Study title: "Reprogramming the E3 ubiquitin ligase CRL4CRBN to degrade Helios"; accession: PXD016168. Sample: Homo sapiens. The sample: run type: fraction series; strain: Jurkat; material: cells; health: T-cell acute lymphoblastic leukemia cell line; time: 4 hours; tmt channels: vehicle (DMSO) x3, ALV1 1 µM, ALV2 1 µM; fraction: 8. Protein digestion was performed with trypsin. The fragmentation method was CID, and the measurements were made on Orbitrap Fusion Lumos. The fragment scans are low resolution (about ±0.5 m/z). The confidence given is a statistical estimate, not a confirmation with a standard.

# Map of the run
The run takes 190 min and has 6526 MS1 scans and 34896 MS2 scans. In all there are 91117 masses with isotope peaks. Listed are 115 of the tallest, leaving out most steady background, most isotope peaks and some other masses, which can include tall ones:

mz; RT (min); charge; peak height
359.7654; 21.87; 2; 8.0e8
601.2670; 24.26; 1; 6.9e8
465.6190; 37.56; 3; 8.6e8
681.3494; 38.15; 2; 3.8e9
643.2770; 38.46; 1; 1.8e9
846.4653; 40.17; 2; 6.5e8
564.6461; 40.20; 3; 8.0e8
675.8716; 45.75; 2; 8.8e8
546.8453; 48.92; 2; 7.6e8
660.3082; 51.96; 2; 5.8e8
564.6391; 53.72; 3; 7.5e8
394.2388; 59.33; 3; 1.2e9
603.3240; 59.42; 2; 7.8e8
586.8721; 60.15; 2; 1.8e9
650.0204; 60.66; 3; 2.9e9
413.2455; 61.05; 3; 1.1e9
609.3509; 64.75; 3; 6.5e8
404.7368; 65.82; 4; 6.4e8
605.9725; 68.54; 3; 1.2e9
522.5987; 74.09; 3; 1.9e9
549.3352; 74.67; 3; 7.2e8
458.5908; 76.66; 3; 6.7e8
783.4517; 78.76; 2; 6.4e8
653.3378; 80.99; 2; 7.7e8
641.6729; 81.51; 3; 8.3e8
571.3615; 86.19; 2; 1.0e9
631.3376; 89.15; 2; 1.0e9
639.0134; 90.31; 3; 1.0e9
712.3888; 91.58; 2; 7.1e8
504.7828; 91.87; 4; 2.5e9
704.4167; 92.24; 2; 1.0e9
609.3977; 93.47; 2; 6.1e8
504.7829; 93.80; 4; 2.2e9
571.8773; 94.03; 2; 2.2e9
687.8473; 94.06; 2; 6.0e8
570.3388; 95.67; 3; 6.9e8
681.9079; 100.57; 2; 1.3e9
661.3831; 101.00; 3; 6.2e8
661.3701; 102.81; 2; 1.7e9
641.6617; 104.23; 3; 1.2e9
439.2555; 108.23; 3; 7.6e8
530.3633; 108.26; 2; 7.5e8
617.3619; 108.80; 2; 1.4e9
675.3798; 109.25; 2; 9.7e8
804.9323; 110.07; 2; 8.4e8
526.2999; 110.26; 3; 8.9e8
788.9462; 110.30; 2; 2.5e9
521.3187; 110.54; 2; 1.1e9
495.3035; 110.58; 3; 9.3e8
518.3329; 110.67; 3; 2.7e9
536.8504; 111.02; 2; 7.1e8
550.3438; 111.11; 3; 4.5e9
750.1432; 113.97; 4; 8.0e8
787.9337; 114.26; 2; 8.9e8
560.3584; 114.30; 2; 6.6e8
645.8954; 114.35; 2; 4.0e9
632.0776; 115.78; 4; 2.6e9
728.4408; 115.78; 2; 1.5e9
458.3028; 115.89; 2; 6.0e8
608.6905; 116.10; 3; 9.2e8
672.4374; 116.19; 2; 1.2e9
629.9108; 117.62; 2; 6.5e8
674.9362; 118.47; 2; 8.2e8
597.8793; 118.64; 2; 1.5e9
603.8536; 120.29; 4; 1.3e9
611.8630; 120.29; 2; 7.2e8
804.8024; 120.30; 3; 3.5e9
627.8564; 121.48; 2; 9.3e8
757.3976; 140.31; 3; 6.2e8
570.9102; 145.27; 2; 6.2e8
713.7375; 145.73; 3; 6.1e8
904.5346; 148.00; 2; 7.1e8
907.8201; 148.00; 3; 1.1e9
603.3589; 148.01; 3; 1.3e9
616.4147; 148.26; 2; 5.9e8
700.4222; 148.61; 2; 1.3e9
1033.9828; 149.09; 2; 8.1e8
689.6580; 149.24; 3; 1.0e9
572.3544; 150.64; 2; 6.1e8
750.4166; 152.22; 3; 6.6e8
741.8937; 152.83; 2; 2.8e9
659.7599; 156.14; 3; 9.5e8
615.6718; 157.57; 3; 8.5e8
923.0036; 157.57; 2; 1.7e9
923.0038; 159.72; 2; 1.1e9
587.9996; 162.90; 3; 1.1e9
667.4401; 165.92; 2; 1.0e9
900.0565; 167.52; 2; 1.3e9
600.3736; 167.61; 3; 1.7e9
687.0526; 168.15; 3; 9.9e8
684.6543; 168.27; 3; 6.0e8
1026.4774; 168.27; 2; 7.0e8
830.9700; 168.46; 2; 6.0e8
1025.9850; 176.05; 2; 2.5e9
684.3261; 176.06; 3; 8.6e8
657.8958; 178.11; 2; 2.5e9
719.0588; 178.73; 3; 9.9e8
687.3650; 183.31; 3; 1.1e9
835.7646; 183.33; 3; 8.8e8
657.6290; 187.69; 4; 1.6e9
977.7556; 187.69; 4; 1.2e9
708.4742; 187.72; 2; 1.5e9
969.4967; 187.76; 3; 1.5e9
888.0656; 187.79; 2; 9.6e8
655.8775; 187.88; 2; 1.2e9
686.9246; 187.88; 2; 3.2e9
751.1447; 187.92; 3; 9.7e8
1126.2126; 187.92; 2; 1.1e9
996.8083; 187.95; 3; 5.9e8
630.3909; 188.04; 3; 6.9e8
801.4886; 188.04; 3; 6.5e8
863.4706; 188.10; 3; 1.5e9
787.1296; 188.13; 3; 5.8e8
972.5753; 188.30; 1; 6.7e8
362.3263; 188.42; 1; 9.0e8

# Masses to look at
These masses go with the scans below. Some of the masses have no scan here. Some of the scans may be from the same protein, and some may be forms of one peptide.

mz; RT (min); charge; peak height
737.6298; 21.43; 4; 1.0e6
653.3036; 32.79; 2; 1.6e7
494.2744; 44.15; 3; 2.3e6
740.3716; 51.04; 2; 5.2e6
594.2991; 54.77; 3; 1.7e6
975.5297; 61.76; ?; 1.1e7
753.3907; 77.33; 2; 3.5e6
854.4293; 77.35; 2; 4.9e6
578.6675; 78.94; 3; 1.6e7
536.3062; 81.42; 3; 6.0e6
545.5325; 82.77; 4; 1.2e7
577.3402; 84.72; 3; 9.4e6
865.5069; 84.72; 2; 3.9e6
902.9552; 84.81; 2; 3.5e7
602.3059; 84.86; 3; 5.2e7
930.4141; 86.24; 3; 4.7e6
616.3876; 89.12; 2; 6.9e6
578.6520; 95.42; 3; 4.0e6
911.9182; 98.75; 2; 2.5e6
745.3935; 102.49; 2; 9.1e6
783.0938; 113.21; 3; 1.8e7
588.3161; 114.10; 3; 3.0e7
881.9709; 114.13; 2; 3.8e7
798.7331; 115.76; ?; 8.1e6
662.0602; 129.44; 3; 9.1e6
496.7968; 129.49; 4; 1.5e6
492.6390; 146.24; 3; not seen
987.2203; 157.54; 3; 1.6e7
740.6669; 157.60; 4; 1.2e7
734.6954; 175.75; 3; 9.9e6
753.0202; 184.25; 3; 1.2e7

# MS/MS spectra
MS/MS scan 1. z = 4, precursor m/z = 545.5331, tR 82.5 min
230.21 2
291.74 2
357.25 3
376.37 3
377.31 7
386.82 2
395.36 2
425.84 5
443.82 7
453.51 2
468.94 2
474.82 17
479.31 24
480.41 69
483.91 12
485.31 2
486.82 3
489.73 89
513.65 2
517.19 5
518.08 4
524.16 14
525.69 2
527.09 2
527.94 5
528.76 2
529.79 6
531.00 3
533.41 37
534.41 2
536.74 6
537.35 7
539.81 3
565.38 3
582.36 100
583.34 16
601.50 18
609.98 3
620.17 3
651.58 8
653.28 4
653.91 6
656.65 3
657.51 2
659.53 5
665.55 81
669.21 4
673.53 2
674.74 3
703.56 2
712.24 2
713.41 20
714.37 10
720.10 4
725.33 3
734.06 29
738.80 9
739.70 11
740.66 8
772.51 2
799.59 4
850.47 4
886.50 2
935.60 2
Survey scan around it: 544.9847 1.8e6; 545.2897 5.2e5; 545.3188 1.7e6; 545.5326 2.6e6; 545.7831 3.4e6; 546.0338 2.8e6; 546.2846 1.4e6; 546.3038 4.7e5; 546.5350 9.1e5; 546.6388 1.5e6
Fragment matches: 485.31: y3+, 582.36: y4+, 713.41: y5+, 850.47: y6+, 489.73: y7++, 537.35: b7++, 601.50: b8++, 665.55: b9++, 734.06: b10++, 799.59: b11++, 533.41: b11+++, 583.34: y4+ iso1, 714.37: y5+ iso1
Candidate peptides:
1. [TMT6plex]-DRPINFTQQHMPYFR [high, 99%]
Source protein: Sentrin-specific protease 1 (SENP1, Q9P0U3)

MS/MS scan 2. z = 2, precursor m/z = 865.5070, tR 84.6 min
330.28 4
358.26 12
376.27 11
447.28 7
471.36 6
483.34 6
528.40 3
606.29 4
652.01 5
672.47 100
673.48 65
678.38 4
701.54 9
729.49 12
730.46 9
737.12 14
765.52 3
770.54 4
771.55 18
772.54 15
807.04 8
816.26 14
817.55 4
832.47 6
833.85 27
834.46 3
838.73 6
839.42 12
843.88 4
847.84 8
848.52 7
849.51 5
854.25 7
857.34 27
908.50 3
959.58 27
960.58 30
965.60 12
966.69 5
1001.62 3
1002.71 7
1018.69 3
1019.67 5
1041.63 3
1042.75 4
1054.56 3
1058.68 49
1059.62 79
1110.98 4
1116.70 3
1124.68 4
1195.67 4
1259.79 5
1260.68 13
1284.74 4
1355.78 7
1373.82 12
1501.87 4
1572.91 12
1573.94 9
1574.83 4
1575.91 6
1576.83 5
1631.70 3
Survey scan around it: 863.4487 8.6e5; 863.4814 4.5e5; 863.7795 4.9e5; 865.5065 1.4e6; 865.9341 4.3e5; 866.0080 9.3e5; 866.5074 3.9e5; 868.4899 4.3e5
Fragment matches: 376.27: y1+, 447.28: y2+, 672.47: y4+, 771.55: y5+, 1001.62: y7+, 1259.79: y10+, 358.26: b1+, 471.36: b2+, 528.40: b3+, 729.49: b5+, 959.58: b7+, 1058.68: b8+, 1355.78: y11-NH3+, 1041.63: b8-NH3+, 330.28: a1+, 701.54: a5+, 832.47: a6+, 857.34: precursor-NH3++
Candidate peptides:
1. [TMT6plex]-QLGSNMVVPQAK[TMT6plex] [high, 99%]
Source protein: Zinc finger ZZ-type and EF-hand domain-containing protein 1 (ZZEF1, O43149)

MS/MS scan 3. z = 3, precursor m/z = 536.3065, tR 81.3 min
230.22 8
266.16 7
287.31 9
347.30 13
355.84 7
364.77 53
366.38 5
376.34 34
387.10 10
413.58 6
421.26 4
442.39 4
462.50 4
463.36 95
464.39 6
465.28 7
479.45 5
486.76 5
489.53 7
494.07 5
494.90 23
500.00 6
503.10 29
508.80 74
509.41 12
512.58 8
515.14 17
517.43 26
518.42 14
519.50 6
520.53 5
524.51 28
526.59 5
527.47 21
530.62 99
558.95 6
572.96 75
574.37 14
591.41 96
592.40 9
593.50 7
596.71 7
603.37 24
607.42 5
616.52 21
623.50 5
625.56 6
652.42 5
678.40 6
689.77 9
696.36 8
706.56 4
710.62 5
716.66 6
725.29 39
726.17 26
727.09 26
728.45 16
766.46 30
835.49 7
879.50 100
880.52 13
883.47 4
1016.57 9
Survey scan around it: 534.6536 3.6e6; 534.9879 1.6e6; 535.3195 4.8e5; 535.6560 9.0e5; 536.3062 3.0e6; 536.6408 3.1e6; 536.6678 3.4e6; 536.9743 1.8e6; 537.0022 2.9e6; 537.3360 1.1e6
Fragment matches: 376.34: y1+, 463.36: y2+, 591.41: y3+, 728.45: y4+, 364.77: y4++, 421.26: y5++, 503.10: y6++, 603.37: b3+, 766.46: b4+, 879.50: b5+, 1016.57: b6+, 508.80: b6++, 572.96: b7++, 616.52: b8++, 574.37: y3-NH3+, 530.62: precursor-H2O+++, 464.39: y2+ iso1, 592.40: y3+ iso1, 880.52: b5+ iso1
Candidate peptides:
1. [TMT6plex]-MLEYLHQSK[TMT6plex] [high, 99%]
Source protein: AP-4 complex subunit epsilon-1 (AP4E1, Q9UPM8)

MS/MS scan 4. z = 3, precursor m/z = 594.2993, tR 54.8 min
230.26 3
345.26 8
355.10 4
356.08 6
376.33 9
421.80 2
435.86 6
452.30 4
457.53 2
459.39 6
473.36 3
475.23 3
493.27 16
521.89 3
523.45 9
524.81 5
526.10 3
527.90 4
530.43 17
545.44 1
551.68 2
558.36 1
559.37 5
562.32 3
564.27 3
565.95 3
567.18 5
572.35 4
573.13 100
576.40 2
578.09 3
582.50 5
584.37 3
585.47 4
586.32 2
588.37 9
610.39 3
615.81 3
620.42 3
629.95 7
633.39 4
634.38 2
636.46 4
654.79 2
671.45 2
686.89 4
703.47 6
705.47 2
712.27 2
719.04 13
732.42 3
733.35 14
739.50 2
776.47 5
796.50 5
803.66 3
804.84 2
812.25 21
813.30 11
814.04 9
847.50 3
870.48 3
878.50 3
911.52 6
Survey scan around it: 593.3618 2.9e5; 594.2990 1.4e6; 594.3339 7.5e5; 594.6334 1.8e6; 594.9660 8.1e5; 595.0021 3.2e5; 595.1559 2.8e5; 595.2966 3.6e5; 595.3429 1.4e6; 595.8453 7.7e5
Fragment matches: 376.33: y1+, 523.45: y2+, 636.46: y3+, 796.50: y4+, 911.52: y5+, 524.81: y6++, 719.04: y10++, 345.26: b1+, 620.42: b4+, 733.35: b5+, 870.48: b6+, 435.86: b6++, 493.27: b7++, 573.13: b8++, 629.95: b9++, 703.47: b10++, 588.37: precursor-H2O+++
Candidate peptides:
1. [TMT6plex]-N[Deamidated]GMSLHDC[Carbamidomethyl]LM[Oxidation]K[TMT6plex] [high, 98%]
Source protein: RAF proto-oncogene serine/threonine-protein kinase (RAF1, P04049)

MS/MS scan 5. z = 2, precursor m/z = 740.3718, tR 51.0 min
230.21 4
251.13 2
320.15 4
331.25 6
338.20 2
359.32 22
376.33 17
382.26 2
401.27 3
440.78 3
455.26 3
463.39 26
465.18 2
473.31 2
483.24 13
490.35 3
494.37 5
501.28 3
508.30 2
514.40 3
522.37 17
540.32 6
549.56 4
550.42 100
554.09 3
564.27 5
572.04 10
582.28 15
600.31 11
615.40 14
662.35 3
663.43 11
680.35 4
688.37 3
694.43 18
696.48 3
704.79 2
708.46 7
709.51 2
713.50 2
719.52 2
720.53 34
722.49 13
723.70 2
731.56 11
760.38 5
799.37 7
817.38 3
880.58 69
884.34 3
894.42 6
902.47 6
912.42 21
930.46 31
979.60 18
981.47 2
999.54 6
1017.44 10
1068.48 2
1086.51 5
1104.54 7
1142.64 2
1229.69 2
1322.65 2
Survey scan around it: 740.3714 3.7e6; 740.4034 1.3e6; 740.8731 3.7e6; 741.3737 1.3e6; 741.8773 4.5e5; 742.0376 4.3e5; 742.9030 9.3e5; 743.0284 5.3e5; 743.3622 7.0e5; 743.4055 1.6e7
Fragment matches: 376.33: y1+, 463.39: y2+, 550.42: y3+, 663.43: y4+, 720.53: y5+, 880.58: y6+, 440.78: y6++, 979.60: y7+, 490.35: y7++, 1142.64: y8+, 572.04: y8++, 1229.69: y9+, 615.40: y9++, 251.13: b2+, 338.20: b3+, 501.28: b4+, 600.31: b5+, 760.38: b6+, 817.38: b7+, 930.46: b8+, 1017.44: b9+, 1104.54: b10+, 359.32: y1-NH3+, 320.15: b3-H2O+, 483.24: b4-H2O+, 582.28: b5-H2O+, 799.37: b7-H2O+, 912.42: b8-H2O+, 999.54: b9-H2O+, 1086.51: b10-H2O+, 473.31: a4+, 902.47: a8+, 731.56: precursor-H2O++
Candidate peptides:
1. SYSYVC[Carbamidomethyl]GISSK[TMT6plex] [high, 99%]
Source protein: GMP synthase [glutamine-hydrolyzing] (GMPS, P49915)

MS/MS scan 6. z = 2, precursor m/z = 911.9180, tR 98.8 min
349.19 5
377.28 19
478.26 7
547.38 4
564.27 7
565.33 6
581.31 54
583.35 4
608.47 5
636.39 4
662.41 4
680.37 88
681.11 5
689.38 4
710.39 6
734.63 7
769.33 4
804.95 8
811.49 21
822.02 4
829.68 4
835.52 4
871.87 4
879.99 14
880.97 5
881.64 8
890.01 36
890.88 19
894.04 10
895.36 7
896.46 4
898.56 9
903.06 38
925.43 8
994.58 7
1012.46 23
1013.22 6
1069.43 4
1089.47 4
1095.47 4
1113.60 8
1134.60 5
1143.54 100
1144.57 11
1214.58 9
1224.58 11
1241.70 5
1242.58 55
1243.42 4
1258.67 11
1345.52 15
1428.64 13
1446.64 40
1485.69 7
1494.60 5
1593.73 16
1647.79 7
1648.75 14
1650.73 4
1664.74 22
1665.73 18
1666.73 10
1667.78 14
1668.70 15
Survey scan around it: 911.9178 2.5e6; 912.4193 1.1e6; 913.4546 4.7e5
Fragment matches: 581.31: y4+, 710.39: y5+, 925.43: y7+, 1143.54: y9+, 1258.67: y10+, 1345.52: y11+, 1446.64: y12+, 377.28: b1+, 478.26: b2+, 565.33: b3+, 680.37: b4+, 898.56: b6+, 1113.60: b8+, 1242.58: b9+, 1428.64: b10+, 1485.69: b11+, 1648.75: b12+, 564.27: y4-NH3+, 547.38: b3-H2O+, 662.41: b4-H2O+, 1095.47: b8-H2O+, 1224.58: b9-H2O+, 349.19: a1+, 1214.58: a9+, 811.49: b5+ or y6+, 1012.46: y8+ or b7+, 903.06: precursor-H2O++, 1144.57: y9+ iso1, 1243.42: b9+ iso1
Candidate peptides:
1. [TMT6plex]-FTSDMSNTEWGYR [high, 99%]
Source protein: Zinc finger ZZ-type and EF-hand domain-containing protein 1 (ZZEF1, O43149)

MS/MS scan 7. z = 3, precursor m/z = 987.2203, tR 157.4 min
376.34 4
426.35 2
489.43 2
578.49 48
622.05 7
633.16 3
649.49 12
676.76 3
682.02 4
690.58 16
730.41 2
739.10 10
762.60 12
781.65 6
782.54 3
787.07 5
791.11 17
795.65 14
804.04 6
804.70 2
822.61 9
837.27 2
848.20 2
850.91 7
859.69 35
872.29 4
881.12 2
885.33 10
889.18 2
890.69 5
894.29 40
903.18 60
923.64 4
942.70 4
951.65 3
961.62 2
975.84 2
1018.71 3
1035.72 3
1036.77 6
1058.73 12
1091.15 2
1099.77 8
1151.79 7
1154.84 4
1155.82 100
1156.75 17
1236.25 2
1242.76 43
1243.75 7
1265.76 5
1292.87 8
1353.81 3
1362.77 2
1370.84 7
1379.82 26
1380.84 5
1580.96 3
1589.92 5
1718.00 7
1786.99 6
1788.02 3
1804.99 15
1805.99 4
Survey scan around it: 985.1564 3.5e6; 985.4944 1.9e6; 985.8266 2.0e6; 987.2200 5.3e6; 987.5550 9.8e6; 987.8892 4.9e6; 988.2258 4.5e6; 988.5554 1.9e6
Fragment matches: 376.34: y1+, 489.43: y2+, 649.49: y3+, 762.60: y4+, 890.69: y5+, 961.62: y6+, 1058.73: y7+, 1155.82: y8+, 578.49: y8++, 1242.76: y9+, 622.05: y9++, 1370.84: y10+, 1580.96: y12+, 791.11: y12++, 822.61: b5+, 923.64: b6+, 1036.77: b7+, 1151.79: b8+, 1265.76: b9+, 1379.82: b10+, 690.58: b10++, 739.10: b11++, 1589.92: b12+, 795.65: b12++, 1718.00: b13+, 859.69: b13++, 1804.99: b14+, 903.18: b14++, 951.65: b15++, 1035.72: b17++, 1099.77: b18++, 1236.25: b20++, 1292.87: b21++, 1353.81: y10-NH3+, 1018.71: b7-H2O+, 1786.99: b14-H2O+, 894.29: b14-H2O++, 942.70: b15-H2O++, 1156.75: y8+ iso1, 1243.75: y9+ iso1, 1380.84: b10+ iso1, 1805.99: b14+ iso1
Candidate peptides:
1. [TMT6plex]-HLQTITLDNNPLQSPPAQIC[Carbamidomethyl]IK[TMT6plex] [high, 99%]
Source protein: DISP complex protein LRCH3 (LRCH3, Q96II8)

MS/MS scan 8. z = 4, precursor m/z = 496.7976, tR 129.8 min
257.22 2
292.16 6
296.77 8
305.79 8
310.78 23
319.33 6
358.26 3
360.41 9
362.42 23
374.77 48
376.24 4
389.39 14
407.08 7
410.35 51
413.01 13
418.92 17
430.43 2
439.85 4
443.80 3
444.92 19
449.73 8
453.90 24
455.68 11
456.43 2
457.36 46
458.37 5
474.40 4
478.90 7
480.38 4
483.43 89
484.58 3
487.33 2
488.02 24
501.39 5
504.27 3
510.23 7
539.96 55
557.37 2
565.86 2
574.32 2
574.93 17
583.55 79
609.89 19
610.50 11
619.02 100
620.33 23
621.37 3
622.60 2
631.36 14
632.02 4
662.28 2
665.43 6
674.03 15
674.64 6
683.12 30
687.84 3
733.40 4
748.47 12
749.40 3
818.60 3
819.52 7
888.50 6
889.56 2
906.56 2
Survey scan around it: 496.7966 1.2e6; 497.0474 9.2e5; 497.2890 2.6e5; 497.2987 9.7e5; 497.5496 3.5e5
Fragment matches: 376.24: y1+, 610.50: y3+, 305.79: y3++, 362.42: y4++, 418.92: y5++, 483.43: y6++, 539.96: y7++, 360.41: y7+++, 583.55: y8++, 389.39: y8+++, 619.02: y9++, 413.01: y9+++, 683.12: y10++, 455.68: y10+++, 457.36: b2+, 620.33: b3+, 310.78: b3++, 748.47: b4+, 374.77: b4++, 410.35: b5++, 906.56: b6+, 453.90: b6++, 631.36: b9++, 818.60: y5-H2O+, 609.89: y9-H2O++, 674.03: y10-H2O++, 444.92: b6-H2O++, 458.37: b2+ iso1, 621.37: b3+ iso1, 749.40: b4+ iso1
Candidate peptides:
1. [TMT6plex]-QVYQASLELIPHK[TMT6plex] [high, 99%]
Source protein: Crooked neck-like protein 1 (CRNKL1, Q9BZJ0)

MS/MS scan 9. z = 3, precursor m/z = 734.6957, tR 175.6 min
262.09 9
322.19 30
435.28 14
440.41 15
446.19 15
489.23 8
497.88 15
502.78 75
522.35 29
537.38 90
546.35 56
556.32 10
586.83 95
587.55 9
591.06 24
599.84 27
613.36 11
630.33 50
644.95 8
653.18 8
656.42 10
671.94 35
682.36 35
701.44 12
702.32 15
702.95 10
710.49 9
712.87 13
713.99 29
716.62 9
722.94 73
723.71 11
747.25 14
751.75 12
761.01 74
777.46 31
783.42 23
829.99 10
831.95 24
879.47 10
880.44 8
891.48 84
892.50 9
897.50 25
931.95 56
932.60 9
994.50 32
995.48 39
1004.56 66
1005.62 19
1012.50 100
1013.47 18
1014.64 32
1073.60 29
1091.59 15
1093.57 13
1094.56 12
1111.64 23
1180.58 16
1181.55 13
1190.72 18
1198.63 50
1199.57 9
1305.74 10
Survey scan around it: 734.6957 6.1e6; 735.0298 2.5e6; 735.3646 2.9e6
Fragment matches: 322.19: y2+, 435.28: y3+, 522.35: y4+, 682.36: y5+, 783.42: y6+, 897.50: y7+, 1012.50: y8+, 1111.64: y9+, 556.32: y9++, 1198.63: y10+, 599.84: y10++, 656.42: y11++, 630.33: b4+, 777.46: b5+, 891.48: b6+, 1004.56: b7+, 1091.59: b8+, 546.35: b8++, 1190.72: b9+, 1305.74: b10+, 653.18: b10++, 710.49: b11++, 761.01: b12++, 1014.64: b16++, 879.47: y7-H2O+, 497.88: y8-H2O++, 1093.57: y9-H2O+, 1180.58: y10-H2O+, 1073.60: b8-H2O+, 537.38: b8-H2O++, 586.83: b9-H2O++, 701.44: b11-H2O++, 831.95: b13-H2O++, 931.95: b15-H2O++, 446.19: a2+ or b6++, 892.50: b6+ iso1, 1005.62: b7+ iso1, 1013.47: y8+ iso1, 1181.55: y10-H2O+ iso1, 1199.57: y10+ iso1
Candidate peptides:
1. [TMT6plex]-EDGVFNISVDNTC[Carbamidomethyl]SLFR [high, 99%]
Source protein: GMP synthase [glutamine-hydrolyzing] (GMPS, P49915)

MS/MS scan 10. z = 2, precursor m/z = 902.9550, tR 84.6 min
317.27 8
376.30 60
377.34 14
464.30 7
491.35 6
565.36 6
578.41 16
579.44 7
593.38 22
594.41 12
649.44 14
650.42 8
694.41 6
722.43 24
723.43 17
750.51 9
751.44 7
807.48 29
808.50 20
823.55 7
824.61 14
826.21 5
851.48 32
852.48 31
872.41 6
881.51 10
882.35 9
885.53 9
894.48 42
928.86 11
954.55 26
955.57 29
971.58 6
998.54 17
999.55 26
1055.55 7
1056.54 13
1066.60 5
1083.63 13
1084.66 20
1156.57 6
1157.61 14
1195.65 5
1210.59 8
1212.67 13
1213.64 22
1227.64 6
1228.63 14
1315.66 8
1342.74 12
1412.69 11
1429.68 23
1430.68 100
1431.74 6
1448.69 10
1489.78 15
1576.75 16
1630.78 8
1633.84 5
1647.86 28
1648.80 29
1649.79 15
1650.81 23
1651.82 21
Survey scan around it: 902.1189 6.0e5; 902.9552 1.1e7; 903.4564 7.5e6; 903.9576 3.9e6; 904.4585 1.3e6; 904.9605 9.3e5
Fragment matches: 376.30: y1+, 491.35: y2+, 578.41: y3+, 649.44: y4+, 750.51: y5+, 807.48: y6+, 954.55: y7+, 1083.63: y8+, 1212.67: y9+, 317.27: b1+, 464.30: b2+, 593.38: b3+, 722.43: b4+, 851.48: b5+, 998.54: b6+, 1055.55: b7+, 1156.57: b8+, 1227.64: b9+, 1429.68: b11+, 1066.60: y8-NH3+, 1195.65: y9-NH3+, 1210.59: b9-NH3+, 565.36: a3+, 694.41: a4+, 823.55: a5+, 377.34: y1+ iso1, 579.44: y3+ iso1, 808.50: y6+ iso1
Candidate peptides:
1. [TMT6plex]-SFEEEFGTASDK[TMT6plex] [high, 99%]
Source protein: Crooked neck-like protein 1 (CRNKL1, Q9BZJ0)

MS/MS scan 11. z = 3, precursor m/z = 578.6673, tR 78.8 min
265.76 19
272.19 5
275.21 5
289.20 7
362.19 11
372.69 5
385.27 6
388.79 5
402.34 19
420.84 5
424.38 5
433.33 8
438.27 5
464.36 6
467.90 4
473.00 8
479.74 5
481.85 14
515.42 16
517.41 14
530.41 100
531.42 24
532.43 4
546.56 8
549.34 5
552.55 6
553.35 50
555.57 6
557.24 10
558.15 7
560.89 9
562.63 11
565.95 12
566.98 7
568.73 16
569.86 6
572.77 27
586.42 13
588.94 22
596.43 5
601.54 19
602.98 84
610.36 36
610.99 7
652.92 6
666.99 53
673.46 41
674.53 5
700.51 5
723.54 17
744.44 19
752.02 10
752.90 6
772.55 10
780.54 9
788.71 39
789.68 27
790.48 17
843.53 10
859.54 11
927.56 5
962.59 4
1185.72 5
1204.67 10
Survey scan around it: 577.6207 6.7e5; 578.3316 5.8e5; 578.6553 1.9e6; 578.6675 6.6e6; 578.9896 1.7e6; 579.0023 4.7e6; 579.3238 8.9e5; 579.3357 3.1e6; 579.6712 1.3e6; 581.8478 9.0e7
Fragment matches: 289.20: y3+, 402.34: y4+, 515.42: y5+, 586.42: y6+, 673.46: y7+, 772.55: y8+, 859.54: y9+, 1185.72: y13+, 549.34: b2+, 275.21: b2++, 438.27: b6++, 962.59: b7+, 481.85: b7++, 610.36: b10++, 666.99: b11++, 723.54: b12++, 752.02: b13++, 780.54: b14++, 272.19: y3-NH3+, 385.27: y4-NH3+, 700.51: b4-NH3+, 473.00: b7-H2O++, 565.95: b9-H2O++, 601.54: b10-H2O++, 572.77: precursor-H2O+++, 674.53: y7+ iso1
Candidate peptides:
1. [TMT6plex]-YRPASASVSALIGGR [high, 99%]
Source protein: a variant or close relative of Adapter molecule crk (CRK, P46108)

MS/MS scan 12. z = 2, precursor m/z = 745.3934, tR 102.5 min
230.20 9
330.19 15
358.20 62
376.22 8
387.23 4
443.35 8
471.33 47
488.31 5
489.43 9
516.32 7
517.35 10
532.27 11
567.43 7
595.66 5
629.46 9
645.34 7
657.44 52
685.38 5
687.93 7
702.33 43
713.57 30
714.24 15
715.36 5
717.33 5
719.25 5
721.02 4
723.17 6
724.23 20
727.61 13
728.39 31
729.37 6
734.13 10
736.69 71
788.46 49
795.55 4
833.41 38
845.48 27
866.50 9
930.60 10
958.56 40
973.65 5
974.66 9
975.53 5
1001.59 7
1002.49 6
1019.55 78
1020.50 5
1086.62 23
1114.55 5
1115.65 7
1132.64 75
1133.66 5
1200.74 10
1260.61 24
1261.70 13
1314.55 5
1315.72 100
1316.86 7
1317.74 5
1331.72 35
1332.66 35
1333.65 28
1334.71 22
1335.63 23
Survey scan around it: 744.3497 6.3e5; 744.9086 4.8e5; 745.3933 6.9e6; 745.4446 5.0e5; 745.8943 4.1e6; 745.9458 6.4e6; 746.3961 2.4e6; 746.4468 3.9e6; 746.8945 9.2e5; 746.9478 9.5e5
Fragment matches: 532.27: y4+, 645.34: y5+, 702.33: y6+, 833.41: y7+, 1019.55: y8+, 1132.64: y9+, 358.20: b1+, 471.33: b2+, 657.44: b3+, 788.46: b4+, 845.48: b5+, 958.56: b6+, 1086.62: b7+, 1200.74: b8+, 1315.72: b9+, 387.23: y3-NH3+, 685.38: y6-NH3+, 1001.59: y8-H2O+, 1114.55: y9-H2O+, 1115.65: y9-NH3+, 330.19: a1+, 443.35: a2+, 629.46: a3+, 930.60: a6+, 736.69: precursor-H2O++, 1020.50: y8+ iso1, 1133.66: y9+ iso1, 1316.86: b9+ iso1
Candidate peptides:
1. [TMT6plex]-QLWMGLQNDR [high, 99%]
Source protein: Autophagy protein 5 (ATG5, Q9H1Y0)

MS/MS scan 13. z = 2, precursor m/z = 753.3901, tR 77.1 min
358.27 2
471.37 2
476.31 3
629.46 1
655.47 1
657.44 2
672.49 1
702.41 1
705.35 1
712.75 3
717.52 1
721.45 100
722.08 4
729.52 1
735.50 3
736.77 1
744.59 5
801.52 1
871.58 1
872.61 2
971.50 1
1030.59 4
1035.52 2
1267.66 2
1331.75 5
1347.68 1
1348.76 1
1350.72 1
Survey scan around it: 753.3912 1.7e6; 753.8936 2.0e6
Compared with scan 12, the neutral mass is about 15.99 Da heavier. The peaks in common include scan 12's b1+, b2+ and b3+. Moved by the same mass: scan 12's b9+ to 1331.75.
Fragment matches: 358.27: b1+, 471.37: b2+, 657.44: b3+, 1331.75: b9+, 629.46: a3+, 744.59: precursor-H2O++
Candidate peptides:
1. [TMT6plex]-QLWM[Oxidation]GLQNDR [fairly high, 90%]
Source protein: Autophagy protein 5 (ATG5, Q9H1Y0)

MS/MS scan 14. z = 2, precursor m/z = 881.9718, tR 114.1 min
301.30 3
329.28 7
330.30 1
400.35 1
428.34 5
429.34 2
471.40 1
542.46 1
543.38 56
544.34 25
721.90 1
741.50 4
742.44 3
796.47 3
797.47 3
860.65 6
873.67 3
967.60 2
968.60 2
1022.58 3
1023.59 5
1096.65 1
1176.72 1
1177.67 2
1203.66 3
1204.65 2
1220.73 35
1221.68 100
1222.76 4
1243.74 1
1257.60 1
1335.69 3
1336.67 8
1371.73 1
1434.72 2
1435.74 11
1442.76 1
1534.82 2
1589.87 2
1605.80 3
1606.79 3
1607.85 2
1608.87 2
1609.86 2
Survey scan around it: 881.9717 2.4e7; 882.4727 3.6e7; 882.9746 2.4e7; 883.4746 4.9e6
Fragment matches: 796.47: y6+, 1022.58: y8+, 1220.73: y10+, 1335.69: y11+, 329.28: b1+, 428.34: b2+, 543.38: b3+, 741.50: b5+, 967.60: b7+, 1203.66: y10-NH3+, 301.30: a1+, 400.35: a2+, 429.34: b2+ iso1, 544.34: b3+ iso1, 1204.65: y10-NH3+ iso1
Candidate peptides:
1. [TMT6plex]-VVDPTPEQFQAFR [fairly high, 90%]
Source protein: RAF proto-oncogene serine/threonine-protein kinase (RAF1, P04049)

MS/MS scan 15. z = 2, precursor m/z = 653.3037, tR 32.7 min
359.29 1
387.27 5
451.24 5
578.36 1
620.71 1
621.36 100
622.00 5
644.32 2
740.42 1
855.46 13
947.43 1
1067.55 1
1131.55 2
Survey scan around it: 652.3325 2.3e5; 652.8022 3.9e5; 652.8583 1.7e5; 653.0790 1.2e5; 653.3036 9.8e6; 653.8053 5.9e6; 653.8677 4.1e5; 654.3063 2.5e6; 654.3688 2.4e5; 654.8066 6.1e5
Fragment matches: 451.24: y3+, 947.43: y7+, 359.29: b1+, 740.42: b4+, 855.46: b5+, 1131.55: b7+, 644.32: precursor-H2O++
Candidate peptides:
1. [TMT6plex]-EYFADM[Oxidation]ER [fairly high, 90%]
Source protein: DNA topoisomerase 2-beta (TOP2B, Q02880)

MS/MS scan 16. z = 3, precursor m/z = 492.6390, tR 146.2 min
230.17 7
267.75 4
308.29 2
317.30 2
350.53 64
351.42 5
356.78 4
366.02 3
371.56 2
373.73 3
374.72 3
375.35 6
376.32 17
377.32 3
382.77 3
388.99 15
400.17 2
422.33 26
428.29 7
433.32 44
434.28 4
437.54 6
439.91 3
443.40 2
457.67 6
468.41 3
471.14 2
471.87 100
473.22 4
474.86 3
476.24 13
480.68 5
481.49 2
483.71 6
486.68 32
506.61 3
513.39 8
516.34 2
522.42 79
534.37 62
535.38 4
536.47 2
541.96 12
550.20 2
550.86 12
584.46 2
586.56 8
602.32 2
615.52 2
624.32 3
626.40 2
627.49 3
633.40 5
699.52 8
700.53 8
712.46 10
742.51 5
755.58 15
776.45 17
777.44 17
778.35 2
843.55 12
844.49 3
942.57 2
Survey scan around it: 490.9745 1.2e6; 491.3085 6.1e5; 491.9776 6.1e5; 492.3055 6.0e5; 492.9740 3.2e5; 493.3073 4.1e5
Fragment matches: 376.32: y1+, 433.32: y2+, 534.37: y3+, 633.40: y4+, 317.30: y4++, 382.77: y5++, 584.46: b3+, 712.46: b4+, 356.78: b4++, 843.55: b5+, 422.33: b5++, 942.57: b6+, 471.87: b6++, 522.42: b7++, 541.96: b8-H2O++, 550.86: b8++ or y8-H2O++, 486.68: precursor-H2O+++, 377.32: y1+ iso1, 434.28: y2+ iso1, 535.38: y3+ iso1, 844.49: b5+ iso1
Candidate peptides:
1. [TMT6plex]-QLLQMVTGK[TMT6plex] [high, 99%]
Source protein: Sentrin-specific protease 1 (SENP1, Q9P0U3)

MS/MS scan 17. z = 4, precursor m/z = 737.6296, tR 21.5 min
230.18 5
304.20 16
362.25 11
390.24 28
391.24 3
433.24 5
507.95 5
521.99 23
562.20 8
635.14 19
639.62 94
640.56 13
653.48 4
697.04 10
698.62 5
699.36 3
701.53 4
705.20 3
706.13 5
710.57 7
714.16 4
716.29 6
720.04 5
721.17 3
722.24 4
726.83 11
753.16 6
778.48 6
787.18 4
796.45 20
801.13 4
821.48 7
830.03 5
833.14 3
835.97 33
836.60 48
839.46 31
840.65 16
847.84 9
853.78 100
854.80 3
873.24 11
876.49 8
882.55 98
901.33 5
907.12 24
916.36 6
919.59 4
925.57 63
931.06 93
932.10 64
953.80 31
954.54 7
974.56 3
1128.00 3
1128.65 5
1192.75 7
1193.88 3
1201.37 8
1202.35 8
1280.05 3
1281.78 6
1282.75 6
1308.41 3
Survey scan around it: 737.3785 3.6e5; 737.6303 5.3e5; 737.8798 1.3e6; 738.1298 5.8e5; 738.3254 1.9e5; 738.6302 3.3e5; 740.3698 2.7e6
Fragment matches: 304.20: y2+, 433.24: y3+, 562.20: y4+, 639.62: y8++, 697.04: y9++, 953.80: y14++, 853.78: y18+++, 390.24: b1+, 521.99: b5++, 635.14: b7++, 714.16: b9++, 778.48: b10++, 835.97: b11++, 796.45: b15+++, 839.46: b16+++, 882.55: b17+++, 925.57: b18+++, 362.25: a1+, 847.84: y18-H2O+++ or y18-NH3+++, 391.24: b1+ iso1
Candidate peptides:
1. [TMT6plex]-C[Carbamidomethyl]PPTK[TMT6plex]PEGTEDTK[TMT6plex]QEEEER [high, 98%]
Source protein: Scm-like with four MBT domains protein 2 (SFMBT2, Q5VUG0)

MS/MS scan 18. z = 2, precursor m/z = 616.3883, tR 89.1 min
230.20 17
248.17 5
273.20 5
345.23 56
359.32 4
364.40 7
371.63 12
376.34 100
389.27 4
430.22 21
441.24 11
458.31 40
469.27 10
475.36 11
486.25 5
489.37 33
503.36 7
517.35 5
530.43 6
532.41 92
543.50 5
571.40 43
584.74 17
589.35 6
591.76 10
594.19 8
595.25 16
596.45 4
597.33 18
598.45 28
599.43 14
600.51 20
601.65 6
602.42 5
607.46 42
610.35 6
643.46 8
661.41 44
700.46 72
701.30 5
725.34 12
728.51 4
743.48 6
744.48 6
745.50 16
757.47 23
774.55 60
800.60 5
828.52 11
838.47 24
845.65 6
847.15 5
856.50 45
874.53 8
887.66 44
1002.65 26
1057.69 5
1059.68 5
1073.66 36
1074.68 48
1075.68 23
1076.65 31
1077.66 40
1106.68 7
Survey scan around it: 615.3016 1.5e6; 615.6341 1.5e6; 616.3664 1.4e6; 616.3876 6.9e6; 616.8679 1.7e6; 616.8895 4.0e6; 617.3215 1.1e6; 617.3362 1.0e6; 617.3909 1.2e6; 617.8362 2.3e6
Fragment matches: 376.34: y1+, 475.36: y2+, 532.41: y3+, 661.41: y4+, 774.55: y5+, 887.66: y6+, 345.23: b1+, 458.31: b2+, 571.40: b3+, 700.46: b4+, 757.47: b5+, 856.50: b6+, 359.32: y1-NH3+, 643.46: y4-H2O+, 838.47: b6-H2O+, 430.22: a2+, 543.50: a3+, 828.52: a6+, 607.46: precursor-H2O++, 701.30: b4+ iso1
Candidate peptides:
1. [TMT6plex]-DILEGVK[TMT6plex] [high, 99%]
Source protein: Mitochondrial mRNA pseudouridine synthase RPUSD3 (RPUSD3, Q6P087)

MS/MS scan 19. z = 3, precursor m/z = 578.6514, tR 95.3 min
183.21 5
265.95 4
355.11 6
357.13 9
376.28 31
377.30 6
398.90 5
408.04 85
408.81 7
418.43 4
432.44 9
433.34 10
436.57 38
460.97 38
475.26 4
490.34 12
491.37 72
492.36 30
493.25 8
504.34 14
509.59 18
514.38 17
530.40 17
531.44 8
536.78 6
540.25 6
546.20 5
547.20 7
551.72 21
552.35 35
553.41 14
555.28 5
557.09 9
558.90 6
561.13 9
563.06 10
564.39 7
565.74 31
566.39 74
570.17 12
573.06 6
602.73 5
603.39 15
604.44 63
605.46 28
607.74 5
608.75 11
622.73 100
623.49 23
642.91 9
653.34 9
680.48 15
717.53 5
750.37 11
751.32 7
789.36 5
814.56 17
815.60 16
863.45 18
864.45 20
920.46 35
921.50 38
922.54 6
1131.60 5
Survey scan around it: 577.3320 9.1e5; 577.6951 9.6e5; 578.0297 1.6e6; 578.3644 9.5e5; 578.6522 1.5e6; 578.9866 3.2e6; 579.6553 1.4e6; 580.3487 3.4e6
Fragment matches: 376.28: y1+, 491.37: y2+, 604.44: y3+, 717.53: y4+, 814.56: y5+, 408.04: y5++, 436.57: y6++, 1131.60: y8+, 566.39: y8++, 603.39: b3+, 750.37: b4+, 863.45: b5+, 432.44: b5++, 920.46: b6+, 460.97: b6++, 509.59: b7++, 565.74: b8++, 622.73: b9++, 398.90: y5-H2O++, 377.30: y1+ iso1, 492.36: y2+ iso1, 605.46: y3+ iso1
Candidate peptides:
1. [TMT6plex]-DEEM[Oxidation]IGPIIDK[TMT6plex] [high, 99%]
Source protein: Obg-like ATPase 1 (OLA1, Q9NTK5)

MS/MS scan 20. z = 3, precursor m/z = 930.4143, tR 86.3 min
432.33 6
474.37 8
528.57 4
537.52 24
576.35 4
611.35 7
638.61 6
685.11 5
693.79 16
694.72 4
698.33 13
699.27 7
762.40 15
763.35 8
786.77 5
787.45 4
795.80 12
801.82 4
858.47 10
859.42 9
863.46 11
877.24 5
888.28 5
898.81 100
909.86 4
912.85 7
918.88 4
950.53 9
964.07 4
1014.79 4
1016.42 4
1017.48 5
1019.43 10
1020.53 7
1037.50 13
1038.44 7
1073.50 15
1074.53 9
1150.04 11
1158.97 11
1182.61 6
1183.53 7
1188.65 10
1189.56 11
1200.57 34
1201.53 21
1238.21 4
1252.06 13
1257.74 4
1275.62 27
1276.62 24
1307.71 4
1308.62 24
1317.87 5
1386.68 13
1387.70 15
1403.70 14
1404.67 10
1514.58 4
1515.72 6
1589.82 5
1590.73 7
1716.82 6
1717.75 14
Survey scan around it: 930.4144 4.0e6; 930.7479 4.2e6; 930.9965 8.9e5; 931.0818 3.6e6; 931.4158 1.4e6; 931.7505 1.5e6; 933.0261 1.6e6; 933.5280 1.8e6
Fragment matches: 474.37: y3+, 611.35: y4+, 698.33: y5+, 858.47: y6+, 1016.42: y8+, 1073.50: y9+, 537.52: y9++, 1188.65: y10+, 1275.62: y11+, 638.61: y11++, 1403.70: y12+, 1589.82: y13+, 795.80: y13++, 964.07: y16++, 576.35: b3+, 762.40: b5+, 863.46: b6+, 950.53: b7+, 1037.50: b8+, 1200.57: b9+, 1386.68: b10+, 1514.58: b11+, 1716.82: b13+, 1158.97: b19++, 1019.43: b8-H2O+, 1182.61: b9-H2O+, 1183.53: b9-NH3+, 699.27: y5+ iso1, 763.35: b5+ iso1, 1038.44: b8+ iso1, 1074.53: y9+ iso1, 1201.53: b9+ iso1, 1276.62: y11+ iso1, 1404.67: y12+ iso1
Candidate peptides:
1. [TMT6plex]-MTNGETSSYWQSDGSAC[Carbamidomethyl]SHWIR [high, 99%]
Source protein: Zinc finger ZZ-type and EF-hand domain-containing protein 1 (ZZEF1, O43149)

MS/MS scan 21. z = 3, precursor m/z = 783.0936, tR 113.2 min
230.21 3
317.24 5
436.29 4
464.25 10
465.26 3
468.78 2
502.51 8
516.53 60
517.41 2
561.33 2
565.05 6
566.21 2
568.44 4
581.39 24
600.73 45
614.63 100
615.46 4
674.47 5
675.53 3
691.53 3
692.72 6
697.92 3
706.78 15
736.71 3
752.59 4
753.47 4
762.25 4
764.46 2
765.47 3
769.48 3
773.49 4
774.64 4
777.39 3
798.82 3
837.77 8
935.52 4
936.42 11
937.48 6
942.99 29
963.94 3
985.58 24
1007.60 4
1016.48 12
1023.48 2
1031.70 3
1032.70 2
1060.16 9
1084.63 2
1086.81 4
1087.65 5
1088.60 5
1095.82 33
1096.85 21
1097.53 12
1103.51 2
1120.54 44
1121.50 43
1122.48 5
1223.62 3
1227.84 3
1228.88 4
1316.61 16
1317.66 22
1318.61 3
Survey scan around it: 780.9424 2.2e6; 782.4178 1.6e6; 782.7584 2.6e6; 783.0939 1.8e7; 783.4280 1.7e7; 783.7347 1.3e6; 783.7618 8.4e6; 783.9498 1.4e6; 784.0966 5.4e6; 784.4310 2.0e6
Fragment matches: 936.42: y8+, 468.78: y8++, 1023.48: y9+, 1120.54: y10+, 1316.61: y12+, 837.77: y13++, 942.99: y15++, 1016.48: y16++, 317.24: b1+, 464.25: b2+, 561.33: b3+, 674.47: b4+, 1031.70: b5+, 516.53: b5++, 565.05: b6++, 1227.84: b7+, 614.63: b7++, 706.78: b9++, 436.29: a2+, 465.26: b2+ iso1, 937.48: y8+ iso1, 1032.70: b5+ iso1
Candidate peptides:
1. [TMT6plex]-SFPIK[TMT6plex]PVPSPSWSGSC[Carbamidomethyl]R [high, 99%]
Source protein: Sentrin-specific protease 1 (SENP1, Q9P0U3)

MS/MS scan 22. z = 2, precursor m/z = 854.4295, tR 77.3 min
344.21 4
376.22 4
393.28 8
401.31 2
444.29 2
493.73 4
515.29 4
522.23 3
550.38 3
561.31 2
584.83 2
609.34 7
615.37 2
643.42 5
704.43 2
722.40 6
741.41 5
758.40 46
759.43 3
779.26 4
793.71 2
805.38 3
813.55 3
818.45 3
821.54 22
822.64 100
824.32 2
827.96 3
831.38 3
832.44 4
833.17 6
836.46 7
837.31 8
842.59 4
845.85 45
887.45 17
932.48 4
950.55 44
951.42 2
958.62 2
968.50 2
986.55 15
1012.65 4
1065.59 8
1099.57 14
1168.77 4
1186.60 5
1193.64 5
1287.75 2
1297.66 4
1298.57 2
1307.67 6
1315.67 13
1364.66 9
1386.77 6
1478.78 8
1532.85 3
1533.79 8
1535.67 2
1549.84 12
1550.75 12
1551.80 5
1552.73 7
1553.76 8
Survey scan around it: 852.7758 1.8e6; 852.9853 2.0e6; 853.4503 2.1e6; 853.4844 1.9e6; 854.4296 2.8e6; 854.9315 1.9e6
Fragment matches: 393.28: y3+, 522.23: y4+, 609.34: y5+, 722.40: y6+, 821.54: y7+, 950.55: y8+, 1065.59: y9+, 1193.64: y10+, 1307.67: y11+, 1364.66: y12+, 344.21: b1+, 401.31: b2+, 515.29: b3+, 643.42: b4+, 758.40: b5+, 887.45: b6+, 986.55: b7+, 1099.57: b8+, 1186.60: b9+, 1315.67: b10+, 1386.77: b11+, 1533.79: b12+, 376.22: y3-NH3+, 704.43: y6-H2O+, 932.48: y8-H2O+, 741.41: b5-NH3+, 968.50: b7-H2O+, 1168.77: b9-H2O+, 1297.66: b10-H2O+, 615.37: a4+, 958.62: a7+, 1287.75: a10+, 845.85: precursor-H2O++, 759.43: b5+ iso1, 951.42: y8+ iso1
Candidate peptides:
1. [TMT6plex]-NGNQDEVLSEAFR [high, 99%]
Source protein: Sentrin-specific protease 1 (SENP1, Q9P0U3)

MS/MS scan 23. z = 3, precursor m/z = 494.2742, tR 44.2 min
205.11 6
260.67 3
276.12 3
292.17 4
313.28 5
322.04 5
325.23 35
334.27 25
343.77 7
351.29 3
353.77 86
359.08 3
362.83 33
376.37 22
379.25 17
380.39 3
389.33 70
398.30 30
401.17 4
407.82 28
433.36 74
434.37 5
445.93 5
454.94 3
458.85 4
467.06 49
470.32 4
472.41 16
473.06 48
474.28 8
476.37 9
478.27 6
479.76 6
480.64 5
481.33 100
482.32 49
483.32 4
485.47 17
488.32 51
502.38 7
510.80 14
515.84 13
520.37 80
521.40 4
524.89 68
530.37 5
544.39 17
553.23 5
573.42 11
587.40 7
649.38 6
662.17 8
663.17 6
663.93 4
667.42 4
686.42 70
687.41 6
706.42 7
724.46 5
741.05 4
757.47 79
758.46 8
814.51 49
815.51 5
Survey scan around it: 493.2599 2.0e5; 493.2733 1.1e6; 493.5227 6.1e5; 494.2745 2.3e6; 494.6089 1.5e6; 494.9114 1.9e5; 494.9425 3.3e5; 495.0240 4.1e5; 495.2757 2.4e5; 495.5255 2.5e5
Fragment matches: 376.37: y1+, 433.36: y2+, 520.37: y3+, 667.42: y4+, 334.27: y4++, 724.46: y5+, 362.83: y5++, 398.30: y6++, 454.94: y7++, 573.42: b3+, 686.42: b4+, 757.47: b5+, 379.25: b5++, 814.51: b6+, 407.82: b6++, 481.33: b7++, 524.89: b8++, 502.38: y3-H2O+, 649.38: y4-H2O+, 472.41: b7-H2O++, 515.84: b8-H2O++, 544.39: b9-H2O++, 488.32: precursor-H2O+++, 434.37: y2+ iso1, 521.40: y3+ iso1, 687.41: b4+ iso1, 758.46: b5+ iso1, 815.51: b6+ iso1
Candidate peptides:
1. [TMT6plex]-EDVLAGM[Oxidation]SGK[TMT6plex] [high, 99%]
Source protein: DNA topoisomerase 2-beta (TOP2B, Q02880)

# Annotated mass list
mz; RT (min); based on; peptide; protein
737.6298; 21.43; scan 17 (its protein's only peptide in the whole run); [TMT6plex]-C[Carbamidomethyl]PPTK[TMT6plex]PEGTEDTK[TMT6plex]QEEEER; SFMBT2 (rests on one peptide)
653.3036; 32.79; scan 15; [TMT6plex]-EYFADM[Oxidation]ER; TOP2B
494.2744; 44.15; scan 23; [TMT6plex]-EDVLAGM[Oxidation]SGK[TMT6plex]; TOP2B
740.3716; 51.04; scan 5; SYSYVC[Carbamidomethyl]GISSK[TMT6plex]; GMPS
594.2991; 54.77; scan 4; [TMT6plex]-N[Deamidated]GMSLHDC[Carbamidomethyl]LM[Oxidation]K[TMT6plex]; RAF1
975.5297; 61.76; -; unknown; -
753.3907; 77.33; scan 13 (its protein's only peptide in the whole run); [TMT6plex]-QLWM[Oxidation]GLQNDR; ATG5 (rests on one peptide)
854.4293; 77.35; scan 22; [TMT6plex]-NGNQDEVLSEAFR; SENP1
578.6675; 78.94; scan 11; [TMT6plex]-YRPASASVSALIGGR; a variant or close relative of CRK
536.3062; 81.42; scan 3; [TMT6plex]-MLEYLHQSK[TMT6plex]; AP4E1
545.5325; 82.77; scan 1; [TMT6plex]-DRPINFTQQHMPYFR; SENP1
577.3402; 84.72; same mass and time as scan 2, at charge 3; [TMT6plex]-QLGSNMVVPQAK[TMT6plex]; ZZEF1
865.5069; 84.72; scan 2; [TMT6plex]-QLGSNMVVPQAK[TMT6plex]; ZZEF1
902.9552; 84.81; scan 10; [TMT6plex]-SFEEEFGTASDK[TMT6plex]; CRNKL1
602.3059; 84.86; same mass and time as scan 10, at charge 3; [TMT6plex]-SFEEEFGTASDK[TMT6plex]; CRNKL1
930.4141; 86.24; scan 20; [TMT6plex]-MTNGETSSYWQSDGSAC[Carbamidomethyl]SHWIR; ZZEF1
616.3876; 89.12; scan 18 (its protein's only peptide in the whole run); [TMT6plex]-DILEGVK[TMT6plex]; RPUSD3 (rests on one peptide)
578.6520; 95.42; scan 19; [TMT6plex]-DEEM[Oxidation]IGPIIDK[TMT6plex]; OLA1
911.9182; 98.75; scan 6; [TMT6plex]-FTSDMSNTEWGYR; ZZEF1
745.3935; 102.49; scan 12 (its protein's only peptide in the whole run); [TMT6plex]-QLWMGLQNDR; ATG5 (rests on one peptide)
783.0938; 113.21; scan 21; [TMT6plex]-SFPIK[TMT6plex]PVPSPSWSGSC[Carbamidomethyl]R; SENP1
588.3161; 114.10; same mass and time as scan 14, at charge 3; [TMT6plex]-VVDPTPEQFQAFR; RAF1
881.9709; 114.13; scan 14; [TMT6plex]-VVDPTPEQFQAFR; RAF1
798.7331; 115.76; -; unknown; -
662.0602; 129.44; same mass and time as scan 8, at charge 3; [TMT6plex]-QVYQASLELIPHK[TMT6plex]; CRNKL1
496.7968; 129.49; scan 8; [TMT6plex]-QVYQASLELIPHK[TMT6plex]; CRNKL1
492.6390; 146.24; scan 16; [TMT6plex]-QLLQMVTGK[TMT6plex]; SENP1
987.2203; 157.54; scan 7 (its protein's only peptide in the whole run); [TMT6plex]-HLQTITLDNNPLQSPPAQIC[Carbamidomethyl]IK[TMT6plex]; LRCH3 (rests on one peptide)
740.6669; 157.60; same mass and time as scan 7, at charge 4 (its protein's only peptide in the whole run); [TMT6plex]-HLQTITLDNNPLQSPPAQIC[Carbamidomethyl]IK[TMT6plex]; LRCH3 (rests on one peptide)
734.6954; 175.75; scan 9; [TMT6plex]-EDGVFNISVDNTC[Carbamidomethyl]SLFR; GMPS
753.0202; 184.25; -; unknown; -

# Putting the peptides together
- Scans 1, 16, 21 and 22: 4 peptides of Sentrin-specific protease 1 (SENP1, Q9P0U3). These scans cover residues 149-165, 196-204, 437-449 and 617-631 of its 644 residues.
- Scans 2, 6 and 20: 3 peptides of Zinc finger ZZ-type and EF-hand domain-containing protein 1 (ZZEF1, O43149). These scans cover residues 268-289, 1229-1240 and 2779-2791 of its 2961 residues.
- Scans 4 and 14: 2 peptides of RAF proto-oncogene serine/threonine-protein kinase (RAF1, P04049). These scans cover residues 74-84 and 379-391 of its 648 residues.
- Scans 5 and 9: 2 peptides of GMP synthase [glutamine-hydrolyzing] (GMPS, P49915). These scans cover residues 125-141 and 525-535 of its 693 residues.
- Scans 8 and 10: 2 peptides of Crooked neck-like protein 1 (CRNKL1, Q9BZJ0). These scans cover residues 556-568 and 760-771 of its 848 residues.
- Scans 15 and 23: 2 peptides of DNA topoisomerase 2-beta (TOP2B, Q02880). These scans cover residues 647-654 and 1205-1214 of its 1626 residues.